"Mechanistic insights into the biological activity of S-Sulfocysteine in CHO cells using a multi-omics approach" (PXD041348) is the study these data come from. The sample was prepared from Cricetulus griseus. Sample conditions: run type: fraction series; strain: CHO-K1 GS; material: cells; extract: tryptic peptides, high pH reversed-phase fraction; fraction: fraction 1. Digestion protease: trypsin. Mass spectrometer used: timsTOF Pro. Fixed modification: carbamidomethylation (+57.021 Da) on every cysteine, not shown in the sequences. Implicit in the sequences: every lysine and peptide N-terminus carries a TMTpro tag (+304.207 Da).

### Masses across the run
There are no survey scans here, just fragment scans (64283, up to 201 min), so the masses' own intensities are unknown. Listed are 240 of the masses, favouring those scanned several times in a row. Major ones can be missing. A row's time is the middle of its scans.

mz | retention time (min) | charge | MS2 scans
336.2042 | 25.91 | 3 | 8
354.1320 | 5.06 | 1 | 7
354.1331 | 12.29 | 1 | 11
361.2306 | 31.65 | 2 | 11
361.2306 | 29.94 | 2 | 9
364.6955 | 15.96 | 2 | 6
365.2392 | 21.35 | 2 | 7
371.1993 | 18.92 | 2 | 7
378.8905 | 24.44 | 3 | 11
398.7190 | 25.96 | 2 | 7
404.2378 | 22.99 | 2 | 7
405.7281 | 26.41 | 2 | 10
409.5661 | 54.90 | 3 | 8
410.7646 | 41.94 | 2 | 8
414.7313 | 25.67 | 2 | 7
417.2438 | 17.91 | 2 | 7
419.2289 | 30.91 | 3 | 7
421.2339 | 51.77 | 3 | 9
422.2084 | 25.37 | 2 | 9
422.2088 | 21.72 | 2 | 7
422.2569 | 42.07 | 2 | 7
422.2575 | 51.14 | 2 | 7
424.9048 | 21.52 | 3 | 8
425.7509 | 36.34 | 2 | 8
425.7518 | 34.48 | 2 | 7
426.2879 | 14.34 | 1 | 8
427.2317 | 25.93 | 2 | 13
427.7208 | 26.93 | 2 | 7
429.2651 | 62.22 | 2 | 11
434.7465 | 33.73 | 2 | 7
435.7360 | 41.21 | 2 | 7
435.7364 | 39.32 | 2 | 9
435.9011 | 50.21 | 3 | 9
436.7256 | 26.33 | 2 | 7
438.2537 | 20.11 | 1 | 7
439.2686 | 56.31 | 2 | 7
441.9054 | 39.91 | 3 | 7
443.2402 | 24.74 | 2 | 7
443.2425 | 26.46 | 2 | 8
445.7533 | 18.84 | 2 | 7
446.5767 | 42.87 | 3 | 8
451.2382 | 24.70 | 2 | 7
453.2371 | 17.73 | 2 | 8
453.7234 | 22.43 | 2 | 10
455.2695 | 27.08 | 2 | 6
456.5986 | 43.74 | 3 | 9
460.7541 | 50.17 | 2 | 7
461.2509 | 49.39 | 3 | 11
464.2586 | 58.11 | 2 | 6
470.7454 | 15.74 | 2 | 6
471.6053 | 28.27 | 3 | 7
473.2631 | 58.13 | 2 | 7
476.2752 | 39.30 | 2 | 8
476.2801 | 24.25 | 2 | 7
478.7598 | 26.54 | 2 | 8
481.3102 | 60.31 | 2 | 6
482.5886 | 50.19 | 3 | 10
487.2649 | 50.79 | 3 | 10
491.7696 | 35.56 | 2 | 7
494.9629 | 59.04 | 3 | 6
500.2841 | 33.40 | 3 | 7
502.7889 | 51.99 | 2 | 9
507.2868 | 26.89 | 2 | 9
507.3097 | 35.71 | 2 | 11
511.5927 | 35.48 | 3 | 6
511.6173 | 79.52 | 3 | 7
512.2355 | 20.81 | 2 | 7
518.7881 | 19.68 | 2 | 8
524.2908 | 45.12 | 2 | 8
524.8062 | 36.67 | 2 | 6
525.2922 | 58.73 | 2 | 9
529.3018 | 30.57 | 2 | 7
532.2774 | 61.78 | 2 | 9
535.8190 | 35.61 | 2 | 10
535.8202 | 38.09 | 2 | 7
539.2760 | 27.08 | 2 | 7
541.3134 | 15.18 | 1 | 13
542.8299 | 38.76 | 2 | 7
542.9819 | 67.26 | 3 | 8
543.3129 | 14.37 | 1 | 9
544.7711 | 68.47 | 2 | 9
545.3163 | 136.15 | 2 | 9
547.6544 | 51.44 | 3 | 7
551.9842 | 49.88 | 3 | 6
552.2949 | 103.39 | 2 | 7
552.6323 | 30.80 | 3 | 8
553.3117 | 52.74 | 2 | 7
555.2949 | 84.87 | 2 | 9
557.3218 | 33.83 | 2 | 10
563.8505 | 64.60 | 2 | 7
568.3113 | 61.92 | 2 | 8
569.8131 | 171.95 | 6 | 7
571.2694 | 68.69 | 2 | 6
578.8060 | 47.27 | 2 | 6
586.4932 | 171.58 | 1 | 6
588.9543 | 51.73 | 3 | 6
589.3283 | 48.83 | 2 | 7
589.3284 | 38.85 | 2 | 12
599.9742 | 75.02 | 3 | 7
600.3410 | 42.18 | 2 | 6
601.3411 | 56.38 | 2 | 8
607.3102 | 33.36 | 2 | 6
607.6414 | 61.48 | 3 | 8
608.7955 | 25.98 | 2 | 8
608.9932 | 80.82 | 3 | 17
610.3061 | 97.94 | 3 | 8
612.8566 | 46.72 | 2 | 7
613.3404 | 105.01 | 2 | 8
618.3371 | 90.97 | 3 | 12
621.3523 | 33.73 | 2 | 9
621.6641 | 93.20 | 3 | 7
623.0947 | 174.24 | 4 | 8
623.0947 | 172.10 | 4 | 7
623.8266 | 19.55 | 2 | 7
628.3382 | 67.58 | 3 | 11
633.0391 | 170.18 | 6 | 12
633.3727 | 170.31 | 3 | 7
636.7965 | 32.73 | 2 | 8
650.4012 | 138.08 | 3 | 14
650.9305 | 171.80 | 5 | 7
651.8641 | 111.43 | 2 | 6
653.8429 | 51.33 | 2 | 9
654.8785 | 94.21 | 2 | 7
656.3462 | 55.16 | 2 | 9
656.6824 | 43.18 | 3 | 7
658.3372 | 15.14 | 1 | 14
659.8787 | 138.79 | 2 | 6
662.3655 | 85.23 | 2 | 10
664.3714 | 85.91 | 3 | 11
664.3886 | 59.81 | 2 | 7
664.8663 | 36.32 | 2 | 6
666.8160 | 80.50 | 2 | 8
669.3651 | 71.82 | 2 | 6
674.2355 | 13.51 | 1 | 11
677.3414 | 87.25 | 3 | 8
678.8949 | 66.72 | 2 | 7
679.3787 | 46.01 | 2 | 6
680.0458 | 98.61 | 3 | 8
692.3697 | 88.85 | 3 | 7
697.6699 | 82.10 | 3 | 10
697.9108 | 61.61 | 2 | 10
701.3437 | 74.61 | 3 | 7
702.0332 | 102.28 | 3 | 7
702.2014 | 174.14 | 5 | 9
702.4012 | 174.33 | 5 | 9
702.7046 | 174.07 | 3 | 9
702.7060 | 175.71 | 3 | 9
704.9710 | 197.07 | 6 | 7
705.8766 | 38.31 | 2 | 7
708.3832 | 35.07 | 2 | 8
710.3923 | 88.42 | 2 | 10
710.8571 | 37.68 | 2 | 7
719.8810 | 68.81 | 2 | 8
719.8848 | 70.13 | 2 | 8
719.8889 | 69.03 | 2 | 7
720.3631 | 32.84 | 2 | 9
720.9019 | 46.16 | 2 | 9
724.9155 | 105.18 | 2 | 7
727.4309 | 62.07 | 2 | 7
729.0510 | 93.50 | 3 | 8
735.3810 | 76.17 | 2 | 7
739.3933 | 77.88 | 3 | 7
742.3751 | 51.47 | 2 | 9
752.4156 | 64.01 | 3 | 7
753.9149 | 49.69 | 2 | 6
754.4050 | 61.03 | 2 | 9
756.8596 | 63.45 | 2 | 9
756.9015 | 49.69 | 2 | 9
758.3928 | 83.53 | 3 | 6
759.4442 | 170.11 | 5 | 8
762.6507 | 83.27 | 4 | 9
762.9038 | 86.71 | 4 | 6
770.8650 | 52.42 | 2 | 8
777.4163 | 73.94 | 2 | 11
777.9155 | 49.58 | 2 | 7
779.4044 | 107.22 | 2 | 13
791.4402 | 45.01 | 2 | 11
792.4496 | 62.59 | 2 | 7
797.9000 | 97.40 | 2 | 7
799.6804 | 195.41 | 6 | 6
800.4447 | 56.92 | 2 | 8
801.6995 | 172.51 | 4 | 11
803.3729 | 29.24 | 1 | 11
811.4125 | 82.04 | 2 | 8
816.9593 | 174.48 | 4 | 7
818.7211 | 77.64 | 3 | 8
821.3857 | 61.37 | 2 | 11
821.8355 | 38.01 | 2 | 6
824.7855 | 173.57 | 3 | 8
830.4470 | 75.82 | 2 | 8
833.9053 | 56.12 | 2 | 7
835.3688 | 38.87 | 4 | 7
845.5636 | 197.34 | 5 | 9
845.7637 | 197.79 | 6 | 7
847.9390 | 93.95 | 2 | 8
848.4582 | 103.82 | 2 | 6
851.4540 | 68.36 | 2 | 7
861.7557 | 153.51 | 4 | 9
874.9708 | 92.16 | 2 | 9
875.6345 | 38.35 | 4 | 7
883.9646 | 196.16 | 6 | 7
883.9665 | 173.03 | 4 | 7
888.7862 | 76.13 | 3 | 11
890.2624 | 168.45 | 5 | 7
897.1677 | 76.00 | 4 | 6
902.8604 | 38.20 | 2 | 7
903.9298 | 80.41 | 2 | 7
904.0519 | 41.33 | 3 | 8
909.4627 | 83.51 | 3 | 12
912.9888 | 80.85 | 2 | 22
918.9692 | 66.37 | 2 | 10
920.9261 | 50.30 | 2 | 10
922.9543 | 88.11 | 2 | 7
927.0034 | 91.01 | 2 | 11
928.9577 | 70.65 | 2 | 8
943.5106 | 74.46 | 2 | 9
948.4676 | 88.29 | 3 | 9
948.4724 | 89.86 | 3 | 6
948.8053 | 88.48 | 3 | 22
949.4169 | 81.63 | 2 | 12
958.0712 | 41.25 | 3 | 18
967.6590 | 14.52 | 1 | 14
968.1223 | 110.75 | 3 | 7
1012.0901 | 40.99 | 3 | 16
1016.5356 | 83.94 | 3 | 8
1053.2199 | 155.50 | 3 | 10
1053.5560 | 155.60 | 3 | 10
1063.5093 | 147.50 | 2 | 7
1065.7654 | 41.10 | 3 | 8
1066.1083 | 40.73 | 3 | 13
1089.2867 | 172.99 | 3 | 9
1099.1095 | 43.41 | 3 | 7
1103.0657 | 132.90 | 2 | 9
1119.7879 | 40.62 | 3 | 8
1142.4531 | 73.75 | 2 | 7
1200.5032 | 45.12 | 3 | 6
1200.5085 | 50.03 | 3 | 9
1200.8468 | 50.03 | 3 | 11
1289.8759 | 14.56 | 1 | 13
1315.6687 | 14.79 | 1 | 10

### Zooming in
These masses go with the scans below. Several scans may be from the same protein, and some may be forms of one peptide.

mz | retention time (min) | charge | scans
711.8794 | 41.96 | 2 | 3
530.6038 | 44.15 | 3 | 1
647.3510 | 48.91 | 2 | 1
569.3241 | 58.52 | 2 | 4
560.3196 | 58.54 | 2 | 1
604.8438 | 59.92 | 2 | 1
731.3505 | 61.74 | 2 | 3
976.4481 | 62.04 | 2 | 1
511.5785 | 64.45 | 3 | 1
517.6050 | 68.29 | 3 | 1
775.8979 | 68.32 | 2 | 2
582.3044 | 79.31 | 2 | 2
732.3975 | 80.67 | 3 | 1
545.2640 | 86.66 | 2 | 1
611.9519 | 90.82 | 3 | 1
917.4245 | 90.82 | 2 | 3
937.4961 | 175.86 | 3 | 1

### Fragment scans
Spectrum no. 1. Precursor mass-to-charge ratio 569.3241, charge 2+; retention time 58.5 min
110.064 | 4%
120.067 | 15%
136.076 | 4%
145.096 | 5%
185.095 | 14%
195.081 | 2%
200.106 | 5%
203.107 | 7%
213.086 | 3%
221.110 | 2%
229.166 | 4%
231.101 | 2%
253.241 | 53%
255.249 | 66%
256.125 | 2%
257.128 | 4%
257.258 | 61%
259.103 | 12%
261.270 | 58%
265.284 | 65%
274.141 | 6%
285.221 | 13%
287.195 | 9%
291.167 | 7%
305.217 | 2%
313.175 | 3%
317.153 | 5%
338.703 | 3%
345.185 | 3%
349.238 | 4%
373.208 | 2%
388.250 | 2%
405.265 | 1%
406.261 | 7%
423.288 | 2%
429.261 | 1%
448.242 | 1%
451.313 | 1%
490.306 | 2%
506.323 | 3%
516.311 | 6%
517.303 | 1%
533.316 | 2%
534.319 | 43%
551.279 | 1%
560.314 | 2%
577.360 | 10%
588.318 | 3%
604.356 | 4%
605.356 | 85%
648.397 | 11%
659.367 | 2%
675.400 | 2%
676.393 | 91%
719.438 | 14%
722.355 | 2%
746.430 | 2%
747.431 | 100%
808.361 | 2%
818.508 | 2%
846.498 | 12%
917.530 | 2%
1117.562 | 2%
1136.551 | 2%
Ranked matches:
* TQAAAVATT - very strong
From: Small ribosomal subunit protein uS5 (Rps2, G3HBP8)
Ions assigned: y1 = 120.067, y2 = 221.110, y3-H2O = 274.141, y4-H2O = 373.208, b1 = 406.261, a2 = 506.323, b2-H2O = 516.311, b2 = 534.319, parent-H2O^2 = 560.314, a3 = 577.360, b3 = 605.356, a4 = 648.397, b4-NH3 = 659.367, b4 = 676.393, a5 = 719.438, b5 = 747.431, a6 = 818.508, b6 = 846.498, b7 = 917.530

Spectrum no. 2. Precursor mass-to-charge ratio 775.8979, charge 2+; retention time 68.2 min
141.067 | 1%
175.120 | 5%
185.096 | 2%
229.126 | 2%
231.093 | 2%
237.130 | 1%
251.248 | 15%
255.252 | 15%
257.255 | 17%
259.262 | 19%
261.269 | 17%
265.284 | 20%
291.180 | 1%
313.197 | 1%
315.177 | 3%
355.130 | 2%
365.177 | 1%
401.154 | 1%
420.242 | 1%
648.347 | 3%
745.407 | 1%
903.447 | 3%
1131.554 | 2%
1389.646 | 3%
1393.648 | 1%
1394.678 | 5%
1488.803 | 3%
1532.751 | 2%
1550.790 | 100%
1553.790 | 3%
Ranked matches:
* DLDCQQLQAR - strong
From: Early endosome antigen 1 (LOC100758601, A0A8C2LK40)
Ions assigned: y1 = 175.120, y2-NH3 = 229.126, b1 = 420.242, b3 = 648.347, y7 = 903.447, y9 = 1131.554, parent = 1550.790

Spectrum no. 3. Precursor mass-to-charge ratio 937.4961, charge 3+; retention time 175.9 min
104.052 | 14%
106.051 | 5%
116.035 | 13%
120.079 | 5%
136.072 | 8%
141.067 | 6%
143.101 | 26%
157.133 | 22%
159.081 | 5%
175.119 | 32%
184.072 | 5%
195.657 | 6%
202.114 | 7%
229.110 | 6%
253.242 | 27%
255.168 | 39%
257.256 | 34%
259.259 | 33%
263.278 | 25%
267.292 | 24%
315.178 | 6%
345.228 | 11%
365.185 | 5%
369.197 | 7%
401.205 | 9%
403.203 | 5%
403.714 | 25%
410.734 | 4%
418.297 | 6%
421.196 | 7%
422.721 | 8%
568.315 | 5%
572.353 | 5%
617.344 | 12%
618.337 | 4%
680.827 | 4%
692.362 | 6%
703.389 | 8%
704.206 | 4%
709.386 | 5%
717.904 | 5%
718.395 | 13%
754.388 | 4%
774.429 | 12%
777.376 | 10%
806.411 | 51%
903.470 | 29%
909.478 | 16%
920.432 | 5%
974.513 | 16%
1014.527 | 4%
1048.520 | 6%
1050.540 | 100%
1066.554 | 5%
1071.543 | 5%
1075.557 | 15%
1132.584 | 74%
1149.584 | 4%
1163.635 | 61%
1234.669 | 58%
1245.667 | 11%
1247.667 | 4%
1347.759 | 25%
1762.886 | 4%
Ranked matches:
* ICNNMLLAISMIGTAEAMNLGIR - very strong
From: 3-hydroxyisobutyrate dehydrogenase (Hibadh, A0A8C2QE64)
Ions assigned: Imm-M = 104.052, y1 = 175.119, y3 = 345.228, internal AISM = 403.203, b1 = 418.297, y5 = 572.353, b3 = 692.362, y6 = 703.389, y7 = 774.429, b4 = 806.411, y8 = 903.470, b5-NH3 = 920.432, y9 = 974.513, b6 = 1050.540, y10 = 1075.557, y11 = 1132.584, b7 = 1163.635, b8 = 1234.669, y12 = 1245.667, b9 = 1347.759

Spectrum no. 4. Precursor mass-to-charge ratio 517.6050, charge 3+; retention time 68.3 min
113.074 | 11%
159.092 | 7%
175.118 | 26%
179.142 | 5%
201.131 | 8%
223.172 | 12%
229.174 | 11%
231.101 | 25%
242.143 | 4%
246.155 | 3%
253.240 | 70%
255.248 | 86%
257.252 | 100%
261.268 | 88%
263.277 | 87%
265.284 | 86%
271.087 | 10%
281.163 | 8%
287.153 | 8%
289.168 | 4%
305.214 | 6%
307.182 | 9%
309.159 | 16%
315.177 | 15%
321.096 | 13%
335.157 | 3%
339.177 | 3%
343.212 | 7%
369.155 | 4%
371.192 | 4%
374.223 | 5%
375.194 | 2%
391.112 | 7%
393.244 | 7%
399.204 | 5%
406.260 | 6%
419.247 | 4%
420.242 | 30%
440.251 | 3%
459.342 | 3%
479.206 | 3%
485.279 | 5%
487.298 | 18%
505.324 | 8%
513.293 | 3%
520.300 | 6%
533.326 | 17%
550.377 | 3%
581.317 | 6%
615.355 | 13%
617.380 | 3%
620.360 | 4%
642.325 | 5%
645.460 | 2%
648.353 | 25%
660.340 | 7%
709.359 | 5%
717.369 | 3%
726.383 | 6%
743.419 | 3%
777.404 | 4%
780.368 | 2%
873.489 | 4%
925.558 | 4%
The same neutral mass as scan 2, in a different charge state and at about the same time. Shared peaks include that scan's b1, b3 and y1.
Ranked matches:
* DLDCQQLQAR - strong
From: Early endosome antigen 1 (LOC100758601, A0A8C2LK40)
Ions assigned: y1 = 175.118, y2 = 246.155, tag ion = 305.214, b1 = 420.242, y4 = 487.298, a2 = 505.324, b2 = 533.326, y5 = 615.355, a3 = 620.360, b3 = 648.353, y6-NH3 = 726.383, y6 = 743.419

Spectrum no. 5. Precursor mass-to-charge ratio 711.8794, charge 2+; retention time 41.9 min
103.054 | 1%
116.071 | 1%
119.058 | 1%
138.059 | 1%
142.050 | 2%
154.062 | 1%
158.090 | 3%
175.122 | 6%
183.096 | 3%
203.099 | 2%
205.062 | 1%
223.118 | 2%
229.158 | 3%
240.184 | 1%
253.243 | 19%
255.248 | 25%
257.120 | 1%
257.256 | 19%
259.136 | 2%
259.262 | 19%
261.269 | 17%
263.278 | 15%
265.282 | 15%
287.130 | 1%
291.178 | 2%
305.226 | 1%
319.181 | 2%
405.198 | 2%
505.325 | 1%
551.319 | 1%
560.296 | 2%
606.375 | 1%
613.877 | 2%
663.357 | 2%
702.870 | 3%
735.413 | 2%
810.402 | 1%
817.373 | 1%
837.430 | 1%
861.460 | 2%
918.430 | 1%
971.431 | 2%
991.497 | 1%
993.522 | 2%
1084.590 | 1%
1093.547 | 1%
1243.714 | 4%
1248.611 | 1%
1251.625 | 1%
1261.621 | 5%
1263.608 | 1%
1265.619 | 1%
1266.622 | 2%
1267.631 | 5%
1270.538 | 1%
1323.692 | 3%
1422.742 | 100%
Ranked matches:
* SLTEEQQQR - strong
From: TIMELESS-interacting protein (Tipin, A0A9J7GW18)
Ions assigned: y1-NH3 = 158.090, y1 = 175.122, b2 = 505.325, b3 = 606.375, parent-H2O^2 = 702.870, b4 = 735.413, y6 = 817.373, y7 = 918.430, b8 = 1248.611, parent = 1422.742

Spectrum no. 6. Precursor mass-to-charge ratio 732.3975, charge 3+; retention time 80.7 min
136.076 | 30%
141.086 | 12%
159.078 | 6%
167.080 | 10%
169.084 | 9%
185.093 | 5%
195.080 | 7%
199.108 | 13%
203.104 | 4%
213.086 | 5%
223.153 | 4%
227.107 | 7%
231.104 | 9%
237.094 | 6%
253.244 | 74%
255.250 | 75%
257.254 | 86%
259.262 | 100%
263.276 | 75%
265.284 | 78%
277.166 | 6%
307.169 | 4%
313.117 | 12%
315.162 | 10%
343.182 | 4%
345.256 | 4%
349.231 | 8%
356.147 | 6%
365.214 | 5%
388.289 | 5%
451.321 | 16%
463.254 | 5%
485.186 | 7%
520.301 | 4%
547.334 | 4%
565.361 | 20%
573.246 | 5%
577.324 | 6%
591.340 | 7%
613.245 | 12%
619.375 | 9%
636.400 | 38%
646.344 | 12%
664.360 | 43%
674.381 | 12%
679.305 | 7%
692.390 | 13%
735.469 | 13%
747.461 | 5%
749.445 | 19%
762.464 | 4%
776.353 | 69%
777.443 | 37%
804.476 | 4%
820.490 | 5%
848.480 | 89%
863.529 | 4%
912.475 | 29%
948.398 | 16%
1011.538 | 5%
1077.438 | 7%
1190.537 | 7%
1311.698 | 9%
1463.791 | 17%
Ranked matches:
* SQGSIAPEEEQVANK - very strong
From: SWI/SNF-related matrix-associated actin-dependent regulator of chromatin subfamily E member 1 (LOC100766868, A0A061I3J3)
Ions assigned: internal PEE = 356.147, y1 = 451.321, internal PEEE = 485.186, b2 = 520.301, y2 = 565.361, b3 = 577.324, internal PEEEQ = 613.245, y3-NH3 = 619.375, y3 = 636.400, b4-H2O = 646.344, b4 = 664.360, y4 = 735.469, a5 = 749.445, b5 = 777.443, a6 = 820.490, b6 = 848.480, y5 = 863.529

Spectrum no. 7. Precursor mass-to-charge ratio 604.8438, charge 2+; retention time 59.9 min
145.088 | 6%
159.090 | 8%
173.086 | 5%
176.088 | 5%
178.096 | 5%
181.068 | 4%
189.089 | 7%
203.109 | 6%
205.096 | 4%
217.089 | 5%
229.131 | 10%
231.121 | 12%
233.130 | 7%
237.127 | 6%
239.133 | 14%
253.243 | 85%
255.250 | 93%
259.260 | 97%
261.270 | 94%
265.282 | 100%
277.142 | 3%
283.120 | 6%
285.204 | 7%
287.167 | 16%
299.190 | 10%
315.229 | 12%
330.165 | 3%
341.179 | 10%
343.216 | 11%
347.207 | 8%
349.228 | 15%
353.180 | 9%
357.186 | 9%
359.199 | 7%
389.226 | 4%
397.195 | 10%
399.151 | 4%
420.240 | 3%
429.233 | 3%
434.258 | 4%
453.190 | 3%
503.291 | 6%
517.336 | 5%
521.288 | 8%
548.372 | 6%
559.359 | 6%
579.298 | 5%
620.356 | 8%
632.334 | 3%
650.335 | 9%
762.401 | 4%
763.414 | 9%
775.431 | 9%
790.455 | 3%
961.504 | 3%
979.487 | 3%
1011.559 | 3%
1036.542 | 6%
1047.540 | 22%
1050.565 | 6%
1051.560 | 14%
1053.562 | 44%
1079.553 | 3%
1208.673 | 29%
Ranked matches:
* ESELVATR - strong
From: Early endosome antigen 1 (LOC100758601, A0A8C2LK40)
Ions assigned: y3 = 347.207, b1 = 434.258, b2 = 521.288, y5 = 559.359, b3 = 650.335, b4 = 763.414, y7 = 775.431

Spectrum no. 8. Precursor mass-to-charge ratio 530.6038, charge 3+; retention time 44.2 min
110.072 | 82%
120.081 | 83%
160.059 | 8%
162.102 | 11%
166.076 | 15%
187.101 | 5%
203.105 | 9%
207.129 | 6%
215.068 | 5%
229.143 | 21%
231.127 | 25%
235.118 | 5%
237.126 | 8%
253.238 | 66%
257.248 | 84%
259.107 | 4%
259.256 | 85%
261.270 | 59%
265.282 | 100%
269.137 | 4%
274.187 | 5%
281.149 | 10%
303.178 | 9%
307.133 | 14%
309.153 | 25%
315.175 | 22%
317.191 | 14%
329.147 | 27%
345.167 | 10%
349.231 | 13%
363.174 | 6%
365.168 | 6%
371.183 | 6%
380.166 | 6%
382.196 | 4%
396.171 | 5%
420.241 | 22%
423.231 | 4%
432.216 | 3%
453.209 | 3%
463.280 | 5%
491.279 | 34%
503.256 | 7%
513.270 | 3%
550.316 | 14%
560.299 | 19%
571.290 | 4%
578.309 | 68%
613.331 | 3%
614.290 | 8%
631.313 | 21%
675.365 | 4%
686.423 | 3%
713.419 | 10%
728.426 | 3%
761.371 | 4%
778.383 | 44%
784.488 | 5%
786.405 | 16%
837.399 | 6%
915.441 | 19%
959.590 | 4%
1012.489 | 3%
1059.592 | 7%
Ranked matches:
* DASPHFQAEQR - very strong
From: Protein unc-84-like B (Sun2, G3I2J5)
Ions assigned: Imm-H = 110.072, Imm-F = 120.081, y2 = 303.178, internal QAE = 329.147, b1 = 420.241, y3 = 432.216, a2 = 463.280, b2 = 491.279, y4 = 503.256, a3 = 550.316, b3-H2O = 560.299, b8-NH3^2 = 571.290, b3 = 578.309, y5-NH3 = 614.290, y5 = 631.313, b4 = 675.365, y6 = 778.383, y7 = 915.441, y8 = 1012.489

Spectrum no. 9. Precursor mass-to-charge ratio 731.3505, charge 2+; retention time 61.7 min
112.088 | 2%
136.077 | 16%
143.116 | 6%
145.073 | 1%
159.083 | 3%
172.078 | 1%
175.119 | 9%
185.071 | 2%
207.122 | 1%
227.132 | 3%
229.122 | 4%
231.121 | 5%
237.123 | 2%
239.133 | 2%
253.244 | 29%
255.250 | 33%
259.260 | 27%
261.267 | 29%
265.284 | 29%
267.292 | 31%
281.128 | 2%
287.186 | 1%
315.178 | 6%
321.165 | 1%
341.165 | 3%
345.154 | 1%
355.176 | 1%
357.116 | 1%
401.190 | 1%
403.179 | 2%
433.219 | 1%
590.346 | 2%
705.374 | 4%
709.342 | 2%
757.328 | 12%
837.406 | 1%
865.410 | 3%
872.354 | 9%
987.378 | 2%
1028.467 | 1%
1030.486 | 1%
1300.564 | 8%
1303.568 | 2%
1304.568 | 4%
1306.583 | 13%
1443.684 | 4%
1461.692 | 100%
Ranked matches:
* GIDDCYTSAR - strong
From: Small ribosomal subunit protein uS5 (Rps2, G3HBP8)
Ions assigned: Imm-R-NH3 = 112.088, Imm-Y = 136.077, y1 = 175.119, y3-H2O = 315.178, b3 = 590.346, b4 = 705.374, y6 = 757.328, a5 = 837.406, b5 = 865.410, y7 = 872.354, y8 = 987.378, b6 = 1028.467, parent = 1461.692

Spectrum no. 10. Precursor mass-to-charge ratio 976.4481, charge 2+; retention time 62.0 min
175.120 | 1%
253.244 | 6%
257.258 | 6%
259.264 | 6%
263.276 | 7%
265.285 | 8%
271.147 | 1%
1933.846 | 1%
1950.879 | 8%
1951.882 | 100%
Ranked matches:
* QSQSYCTDTECLR - weak
From: Small integral membrane protein 14 (Smim14, G3IBF9), if the peptide is right
Ions assigned: y1 = 175.120, parent = 1951.882

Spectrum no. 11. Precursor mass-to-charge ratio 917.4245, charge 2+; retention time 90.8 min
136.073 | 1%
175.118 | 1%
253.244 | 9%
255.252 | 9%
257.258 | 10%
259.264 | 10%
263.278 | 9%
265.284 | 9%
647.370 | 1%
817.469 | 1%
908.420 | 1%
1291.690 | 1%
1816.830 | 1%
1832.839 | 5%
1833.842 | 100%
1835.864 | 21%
Ranked matches:
* INDALSCEYECR - weak
From: LOW QUALITY PROTEIN: protein FAM98B isoform X2 (Fam98b, A0A9J7JLZ0), if the peptide is right
Ions assigned: Imm-Y = 136.073, y1 = 175.118, b3 = 647.370, parent-H2O^2 = 908.420, parent = 1833.842

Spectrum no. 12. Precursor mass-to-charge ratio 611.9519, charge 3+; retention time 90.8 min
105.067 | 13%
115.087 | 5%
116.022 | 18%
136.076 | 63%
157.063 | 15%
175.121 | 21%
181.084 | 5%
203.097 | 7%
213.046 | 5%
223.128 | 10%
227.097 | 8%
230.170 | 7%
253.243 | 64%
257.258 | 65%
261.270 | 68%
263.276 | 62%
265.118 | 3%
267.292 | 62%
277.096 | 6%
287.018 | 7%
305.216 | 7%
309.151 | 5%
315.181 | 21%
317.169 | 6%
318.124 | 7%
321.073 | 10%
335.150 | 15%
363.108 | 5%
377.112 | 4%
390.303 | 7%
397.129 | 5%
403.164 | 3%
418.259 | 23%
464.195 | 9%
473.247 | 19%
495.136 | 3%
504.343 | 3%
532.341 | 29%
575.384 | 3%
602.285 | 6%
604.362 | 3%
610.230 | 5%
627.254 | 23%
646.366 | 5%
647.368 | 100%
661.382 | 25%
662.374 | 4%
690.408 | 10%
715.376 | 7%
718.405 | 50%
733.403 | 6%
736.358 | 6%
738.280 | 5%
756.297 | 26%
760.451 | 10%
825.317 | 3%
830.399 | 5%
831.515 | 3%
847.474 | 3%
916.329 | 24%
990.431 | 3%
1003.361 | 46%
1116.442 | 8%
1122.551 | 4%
Ranked matches:
* INDALSCEYECR - very strong
From: LOW QUALITY PROTEIN: protein FAM98B isoform X2 (Fam98b, A0A9J7JLZ0)
Ions assigned: Imm-Y = 136.076, y1 = 175.121, tag ion = 305.216, y2-NH3 = 318.124, y2 = 335.150, internal SCE = 377.112, a1 = 390.303, y3 = 464.195, a2 = 504.343, b2 = 532.341, y4-NH3 = 610.230, y4 = 627.254, b3 = 647.368, a4 = 690.408, b4 = 718.405, y5-H2O = 738.280, y5 = 756.297, y6 = 916.329, y7 = 1003.361, y8 = 1116.442

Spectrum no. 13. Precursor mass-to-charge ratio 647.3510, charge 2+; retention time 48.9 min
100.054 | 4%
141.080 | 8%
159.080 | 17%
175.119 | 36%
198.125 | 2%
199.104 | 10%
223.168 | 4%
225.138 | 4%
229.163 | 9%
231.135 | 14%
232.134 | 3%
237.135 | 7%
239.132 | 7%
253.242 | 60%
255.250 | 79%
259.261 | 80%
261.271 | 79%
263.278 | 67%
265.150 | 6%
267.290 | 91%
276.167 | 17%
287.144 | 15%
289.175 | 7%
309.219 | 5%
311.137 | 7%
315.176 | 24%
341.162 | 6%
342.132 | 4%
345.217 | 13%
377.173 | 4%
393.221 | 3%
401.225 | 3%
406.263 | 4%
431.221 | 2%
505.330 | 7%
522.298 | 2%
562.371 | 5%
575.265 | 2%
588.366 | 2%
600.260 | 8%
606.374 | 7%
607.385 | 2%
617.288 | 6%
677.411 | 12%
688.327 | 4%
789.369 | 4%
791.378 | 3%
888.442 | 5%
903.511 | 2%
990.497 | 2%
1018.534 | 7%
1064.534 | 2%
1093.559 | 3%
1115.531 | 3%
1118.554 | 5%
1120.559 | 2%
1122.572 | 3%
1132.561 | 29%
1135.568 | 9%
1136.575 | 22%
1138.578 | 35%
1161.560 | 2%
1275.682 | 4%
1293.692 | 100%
Ranked matches:
* TVTAPEDTR - strong
From: Phosphomannomutase (Pmm2, G3GVN0)
Ions assigned: y1 = 175.119, y2 = 276.167, b1 = 406.263, b2 = 505.330, b3-H2O = 588.366, y5-NH3 = 600.260, b3 = 606.374, y5 = 617.288, b4 = 677.411, y6 = 688.327, y7 = 789.369, y8 = 888.442, b6 = 903.511, b7 = 1018.534, parent = 1293.692

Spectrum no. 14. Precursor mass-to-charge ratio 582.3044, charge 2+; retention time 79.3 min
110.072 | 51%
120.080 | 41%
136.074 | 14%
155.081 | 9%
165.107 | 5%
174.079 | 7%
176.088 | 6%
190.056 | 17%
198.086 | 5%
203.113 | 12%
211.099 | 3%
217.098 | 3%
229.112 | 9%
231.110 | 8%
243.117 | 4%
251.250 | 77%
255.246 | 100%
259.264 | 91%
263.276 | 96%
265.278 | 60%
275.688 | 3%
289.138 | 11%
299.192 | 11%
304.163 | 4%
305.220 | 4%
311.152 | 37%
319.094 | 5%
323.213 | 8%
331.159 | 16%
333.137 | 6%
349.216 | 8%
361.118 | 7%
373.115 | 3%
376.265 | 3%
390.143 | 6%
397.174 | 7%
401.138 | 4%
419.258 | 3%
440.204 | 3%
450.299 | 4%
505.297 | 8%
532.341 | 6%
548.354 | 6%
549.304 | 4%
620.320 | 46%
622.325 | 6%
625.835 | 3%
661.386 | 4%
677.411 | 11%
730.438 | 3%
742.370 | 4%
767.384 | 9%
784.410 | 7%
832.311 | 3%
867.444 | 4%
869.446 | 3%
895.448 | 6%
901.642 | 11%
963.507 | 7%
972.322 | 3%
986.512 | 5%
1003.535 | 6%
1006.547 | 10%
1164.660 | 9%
Ranked matches: not identified

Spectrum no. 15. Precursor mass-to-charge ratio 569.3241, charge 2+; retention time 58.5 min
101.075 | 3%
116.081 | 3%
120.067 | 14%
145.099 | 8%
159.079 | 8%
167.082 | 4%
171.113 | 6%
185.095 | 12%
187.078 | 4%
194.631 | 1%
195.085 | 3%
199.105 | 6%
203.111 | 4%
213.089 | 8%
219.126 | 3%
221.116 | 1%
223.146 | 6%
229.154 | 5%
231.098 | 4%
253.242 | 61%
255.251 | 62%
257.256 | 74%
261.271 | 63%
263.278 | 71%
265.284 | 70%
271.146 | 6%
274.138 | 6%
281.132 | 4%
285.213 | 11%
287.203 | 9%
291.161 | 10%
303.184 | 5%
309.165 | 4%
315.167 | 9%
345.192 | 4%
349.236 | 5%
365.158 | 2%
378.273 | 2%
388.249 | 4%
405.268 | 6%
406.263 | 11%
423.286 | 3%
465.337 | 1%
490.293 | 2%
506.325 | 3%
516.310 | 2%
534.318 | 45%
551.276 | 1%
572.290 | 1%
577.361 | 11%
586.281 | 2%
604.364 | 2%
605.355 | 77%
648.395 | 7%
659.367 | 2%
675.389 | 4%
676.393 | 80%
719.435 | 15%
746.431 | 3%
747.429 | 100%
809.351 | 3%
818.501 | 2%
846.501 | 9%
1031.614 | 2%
The same precursor as scan 1 and at about the same time. Recurring here: that scan's b1, b2, b3, b4, b5, b6, y1 and y2.
Ranked matches:
* TQAAAVATT - very strong
From: Small ribosomal subunit protein uS5 (Rps2, G3HBP8)
Ions assigned: y1 = 120.067, y2 = 221.116, y3-H2O = 274.138, a1 = 378.273, b1 = 406.263, a2 = 506.325, b2-H2O = 516.310, b2 = 534.318, a3 = 577.361, b3 = 605.355, a4 = 648.395, b4-NH3 = 659.367, b4 = 676.393, a5 = 719.435, b5 = 747.429, a6 = 818.501, b6 = 846.501

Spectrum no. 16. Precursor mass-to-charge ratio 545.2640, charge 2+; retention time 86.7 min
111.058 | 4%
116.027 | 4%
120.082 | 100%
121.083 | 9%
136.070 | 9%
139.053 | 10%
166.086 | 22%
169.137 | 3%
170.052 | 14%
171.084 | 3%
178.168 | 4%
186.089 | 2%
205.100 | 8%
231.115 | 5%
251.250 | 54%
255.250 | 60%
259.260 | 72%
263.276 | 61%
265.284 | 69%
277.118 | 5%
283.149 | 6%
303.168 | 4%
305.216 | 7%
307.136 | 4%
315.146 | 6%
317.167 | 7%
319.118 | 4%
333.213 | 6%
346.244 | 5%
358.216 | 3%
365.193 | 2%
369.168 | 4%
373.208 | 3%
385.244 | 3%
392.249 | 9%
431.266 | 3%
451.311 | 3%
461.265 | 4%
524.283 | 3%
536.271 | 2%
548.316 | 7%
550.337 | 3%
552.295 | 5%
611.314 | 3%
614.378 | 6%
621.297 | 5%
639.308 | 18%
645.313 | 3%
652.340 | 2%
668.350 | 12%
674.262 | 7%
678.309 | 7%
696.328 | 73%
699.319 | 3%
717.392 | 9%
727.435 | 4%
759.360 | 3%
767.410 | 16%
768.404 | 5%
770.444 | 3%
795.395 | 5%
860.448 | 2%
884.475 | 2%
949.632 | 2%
Ranked matches:
* SCSGVEF - strong
From: Non-selective voltage-gated ion channel VDAC3 (Vdac3, A0A3L7IDB5)
Ions assigned: Imm-F = 120.082, y1 = 166.086, y2-H2O = 277.118, tag ion = 305.216, b1 = 392.249, a2 = 524.283, a3 = 611.314, b3-H2O = 621.297, b3 = 639.308, b4 = 696.328, b5 = 795.395

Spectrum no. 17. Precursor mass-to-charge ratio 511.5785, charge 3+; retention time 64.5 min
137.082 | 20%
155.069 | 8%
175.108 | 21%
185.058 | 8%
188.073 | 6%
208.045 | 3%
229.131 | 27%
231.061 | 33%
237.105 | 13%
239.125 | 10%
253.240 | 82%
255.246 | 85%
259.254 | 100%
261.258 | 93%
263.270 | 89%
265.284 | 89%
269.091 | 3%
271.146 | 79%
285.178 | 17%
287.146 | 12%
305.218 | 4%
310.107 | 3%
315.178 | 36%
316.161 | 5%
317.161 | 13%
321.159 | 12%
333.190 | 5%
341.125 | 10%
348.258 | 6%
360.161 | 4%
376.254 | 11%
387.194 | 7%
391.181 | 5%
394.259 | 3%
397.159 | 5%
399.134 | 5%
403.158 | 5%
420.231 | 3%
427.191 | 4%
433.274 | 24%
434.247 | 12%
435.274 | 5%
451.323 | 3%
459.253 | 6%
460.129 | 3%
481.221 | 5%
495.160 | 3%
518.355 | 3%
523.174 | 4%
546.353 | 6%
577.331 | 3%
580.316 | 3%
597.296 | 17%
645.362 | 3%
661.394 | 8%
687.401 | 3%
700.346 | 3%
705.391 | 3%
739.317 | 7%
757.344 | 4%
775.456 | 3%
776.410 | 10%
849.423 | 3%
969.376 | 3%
Ranked matches:
* AGIDDCYTSAR - strong
From: Small ribosomal subunit protein uS5 (Rps2, G3HBP8)
Ions assigned: y2-NH3 = 229.131, tag ion = 305.218, y3-H2O = 315.178, y3-NH3 = 316.161, y3 = 333.190, a1 = 348.258, b1 = 376.254, b2 = 433.274, a3 = 518.355, b3 = 546.353, y5 = 597.296, b4 = 661.394, y6-H2O = 739.317, y6 = 757.344, b5 = 776.410, y8-H2O = 969.376

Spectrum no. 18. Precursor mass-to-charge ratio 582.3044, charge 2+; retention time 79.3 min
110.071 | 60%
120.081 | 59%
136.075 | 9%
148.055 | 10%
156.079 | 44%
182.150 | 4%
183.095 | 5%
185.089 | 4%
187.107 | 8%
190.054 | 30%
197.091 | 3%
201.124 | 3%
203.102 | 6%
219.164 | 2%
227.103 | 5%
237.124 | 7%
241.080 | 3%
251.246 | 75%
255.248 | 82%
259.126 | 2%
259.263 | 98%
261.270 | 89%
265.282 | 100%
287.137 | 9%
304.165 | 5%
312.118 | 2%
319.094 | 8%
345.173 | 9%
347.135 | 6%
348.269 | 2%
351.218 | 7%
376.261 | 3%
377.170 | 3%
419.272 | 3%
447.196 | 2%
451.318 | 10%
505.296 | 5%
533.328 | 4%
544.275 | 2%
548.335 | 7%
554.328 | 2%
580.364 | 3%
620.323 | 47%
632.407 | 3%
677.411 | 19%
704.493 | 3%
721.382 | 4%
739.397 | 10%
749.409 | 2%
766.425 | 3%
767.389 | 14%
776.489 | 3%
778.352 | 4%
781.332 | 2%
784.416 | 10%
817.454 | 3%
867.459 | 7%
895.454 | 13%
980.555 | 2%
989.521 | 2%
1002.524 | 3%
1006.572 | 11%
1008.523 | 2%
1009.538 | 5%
Ranked matches:
* AEDFQLH - strong
From: Non-selective voltage-gated ion channel VDAC3 (Vdac3, A0A3L7IDB5)
Ions assigned: Imm-H = 110.071, Imm-F = 120.081, y1 = 156.079, b2 = 505.296, b3 = 620.323, a4 = 739.397, b4 = 767.389, a5 = 867.459, b5 = 895.454, b6 = 1008.523

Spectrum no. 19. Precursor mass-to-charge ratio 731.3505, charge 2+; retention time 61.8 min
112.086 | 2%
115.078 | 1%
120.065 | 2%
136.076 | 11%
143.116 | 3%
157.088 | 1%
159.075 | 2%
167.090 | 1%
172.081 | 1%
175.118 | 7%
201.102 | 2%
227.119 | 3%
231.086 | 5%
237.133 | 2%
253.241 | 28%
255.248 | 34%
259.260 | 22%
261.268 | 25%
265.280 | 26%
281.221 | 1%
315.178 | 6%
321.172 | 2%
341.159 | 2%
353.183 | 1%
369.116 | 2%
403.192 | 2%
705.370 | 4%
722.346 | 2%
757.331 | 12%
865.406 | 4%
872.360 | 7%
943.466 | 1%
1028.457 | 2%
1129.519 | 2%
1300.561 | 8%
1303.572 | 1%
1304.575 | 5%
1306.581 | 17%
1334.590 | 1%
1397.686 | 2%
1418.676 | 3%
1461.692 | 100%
Same precursor as scan 9 and at about the same time. Shared peaks include scan 9's b4, b5, b6, y1, y6 and y7.
Ranked matches:
* GIDDCYTSAR - strong
From: Small ribosomal subunit protein uS5 (Rps2, G3HBP8)
Ions assigned: Imm-R-NH3 = 112.086, Imm-Y = 136.076, y1 = 175.118, y3-H2O = 315.178, b4 = 705.370, parent-H2O^2 = 722.346, y6 = 757.331, b5 = 865.406, y7 = 872.360, b6 = 1028.457, b7 = 1129.519, parent = 1461.692

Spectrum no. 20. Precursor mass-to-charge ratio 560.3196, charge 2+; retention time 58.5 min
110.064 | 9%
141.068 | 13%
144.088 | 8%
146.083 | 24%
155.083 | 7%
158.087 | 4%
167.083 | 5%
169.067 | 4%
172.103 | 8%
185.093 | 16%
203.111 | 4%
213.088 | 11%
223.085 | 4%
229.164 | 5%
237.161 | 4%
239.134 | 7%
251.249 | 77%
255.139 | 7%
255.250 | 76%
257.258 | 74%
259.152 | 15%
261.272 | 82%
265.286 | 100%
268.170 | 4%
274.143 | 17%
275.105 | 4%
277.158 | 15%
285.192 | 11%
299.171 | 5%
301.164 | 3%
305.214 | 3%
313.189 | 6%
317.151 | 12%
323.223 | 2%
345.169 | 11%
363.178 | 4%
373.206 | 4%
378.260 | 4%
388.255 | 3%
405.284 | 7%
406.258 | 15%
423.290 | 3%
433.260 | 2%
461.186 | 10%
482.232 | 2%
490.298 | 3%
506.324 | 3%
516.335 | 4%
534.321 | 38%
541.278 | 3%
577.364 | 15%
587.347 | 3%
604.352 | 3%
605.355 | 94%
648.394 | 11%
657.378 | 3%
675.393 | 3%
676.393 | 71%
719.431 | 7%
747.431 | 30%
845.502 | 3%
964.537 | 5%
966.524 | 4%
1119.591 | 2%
Ranked matches:
* TQAAAVAT[Dehydrated]T - weak
* TQAAAVATT[Dehydrated] - weak
From: Small ribosomal subunit protein uS5 (Rps2, G3HBP8)
Ions assigned for the leading candidate: y2-H2O = 185.093, y3 = 274.143, tag ion = 305.214, internal AAAV = 313.189, y4 = 373.206, a1 = 378.260, b1 = 406.258, a2 = 506.324, b2 = 534.321, a3 = 577.364, b3-H2O = 587.347, b3 = 605.355, a4 = 648.394, b4 = 676.393, a5 = 719.431, b5 = 747.431

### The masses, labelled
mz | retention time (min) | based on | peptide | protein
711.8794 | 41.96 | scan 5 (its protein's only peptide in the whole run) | SLTEEQQQR | Tipin (rests on one peptide)
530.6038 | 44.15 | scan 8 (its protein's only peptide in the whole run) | DASPHFQAEQR | Sun2 (rests on one peptide)
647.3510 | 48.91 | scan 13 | TVTAPEDTR | Pmm2
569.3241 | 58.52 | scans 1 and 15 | TQAAAVATT | Rps2
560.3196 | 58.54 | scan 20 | TQAAAVAT[Dehydrated]T (site uncertain) | Rps2
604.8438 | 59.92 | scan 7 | ESELVATR | Early endosome antigen 1 (A0A8C2LK40)
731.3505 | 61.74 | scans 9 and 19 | GIDDCYTSAR | Rps2
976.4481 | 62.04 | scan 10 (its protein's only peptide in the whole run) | QSQSYCTDTECLR (uncertain) | Smim14, if the peptide is right (rests on one peptide)
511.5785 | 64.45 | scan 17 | AGIDDCYTSAR | Rps2
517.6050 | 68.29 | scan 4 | DLDCQQLQAR | Early endosome antigen 1 (A0A8C2LK40)
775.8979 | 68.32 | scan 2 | DLDCQQLQAR | Early endosome antigen 1 (A0A8C2LK40)
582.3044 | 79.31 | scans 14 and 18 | AEDFQLH | Vdac3
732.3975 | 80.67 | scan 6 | SQGSIAPEEEQVANK | SWI/SNF-related matrix-associated actin-dependent regulator of chromatin subfamily E member 1 (A0A061I3J3)
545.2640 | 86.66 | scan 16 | SCSGVEF | Vdac3
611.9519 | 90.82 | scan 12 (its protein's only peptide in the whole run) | INDALSCEYECR | Fam98b (rests on one peptide)
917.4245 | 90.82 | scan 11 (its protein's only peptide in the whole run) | INDALSCEYECR (uncertain) | Fam98b, if the peptide is right (rests on one peptide)
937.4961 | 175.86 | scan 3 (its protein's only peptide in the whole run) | ICNNMLLAISMIGTAEAMNLGIR | Hibadh (rests on one peptide)

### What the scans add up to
- Scans 1, 9, 15, 17, 19 and 20: 3 peptides of Small ribosomal subunit protein uS5 (Rps2, G3HBP8). These scans cover residues 217-227 and 285-293 of its 293 residues.
- Scans 2, 4 and 7: 2 peptides of Early endosome antigen 1 (LOC100758601, A0A8C2LK40). These scans cover residues 343-352 and 1039-1046 of its 1411 residues.
- Scans 16 and 18: 2 peptides of Non-selective voltage-gated ion channel VDAC3 (Vdac3, A0A3L7IDB5). These scans cover residues 35-41 and 175-181 of its 283 residues.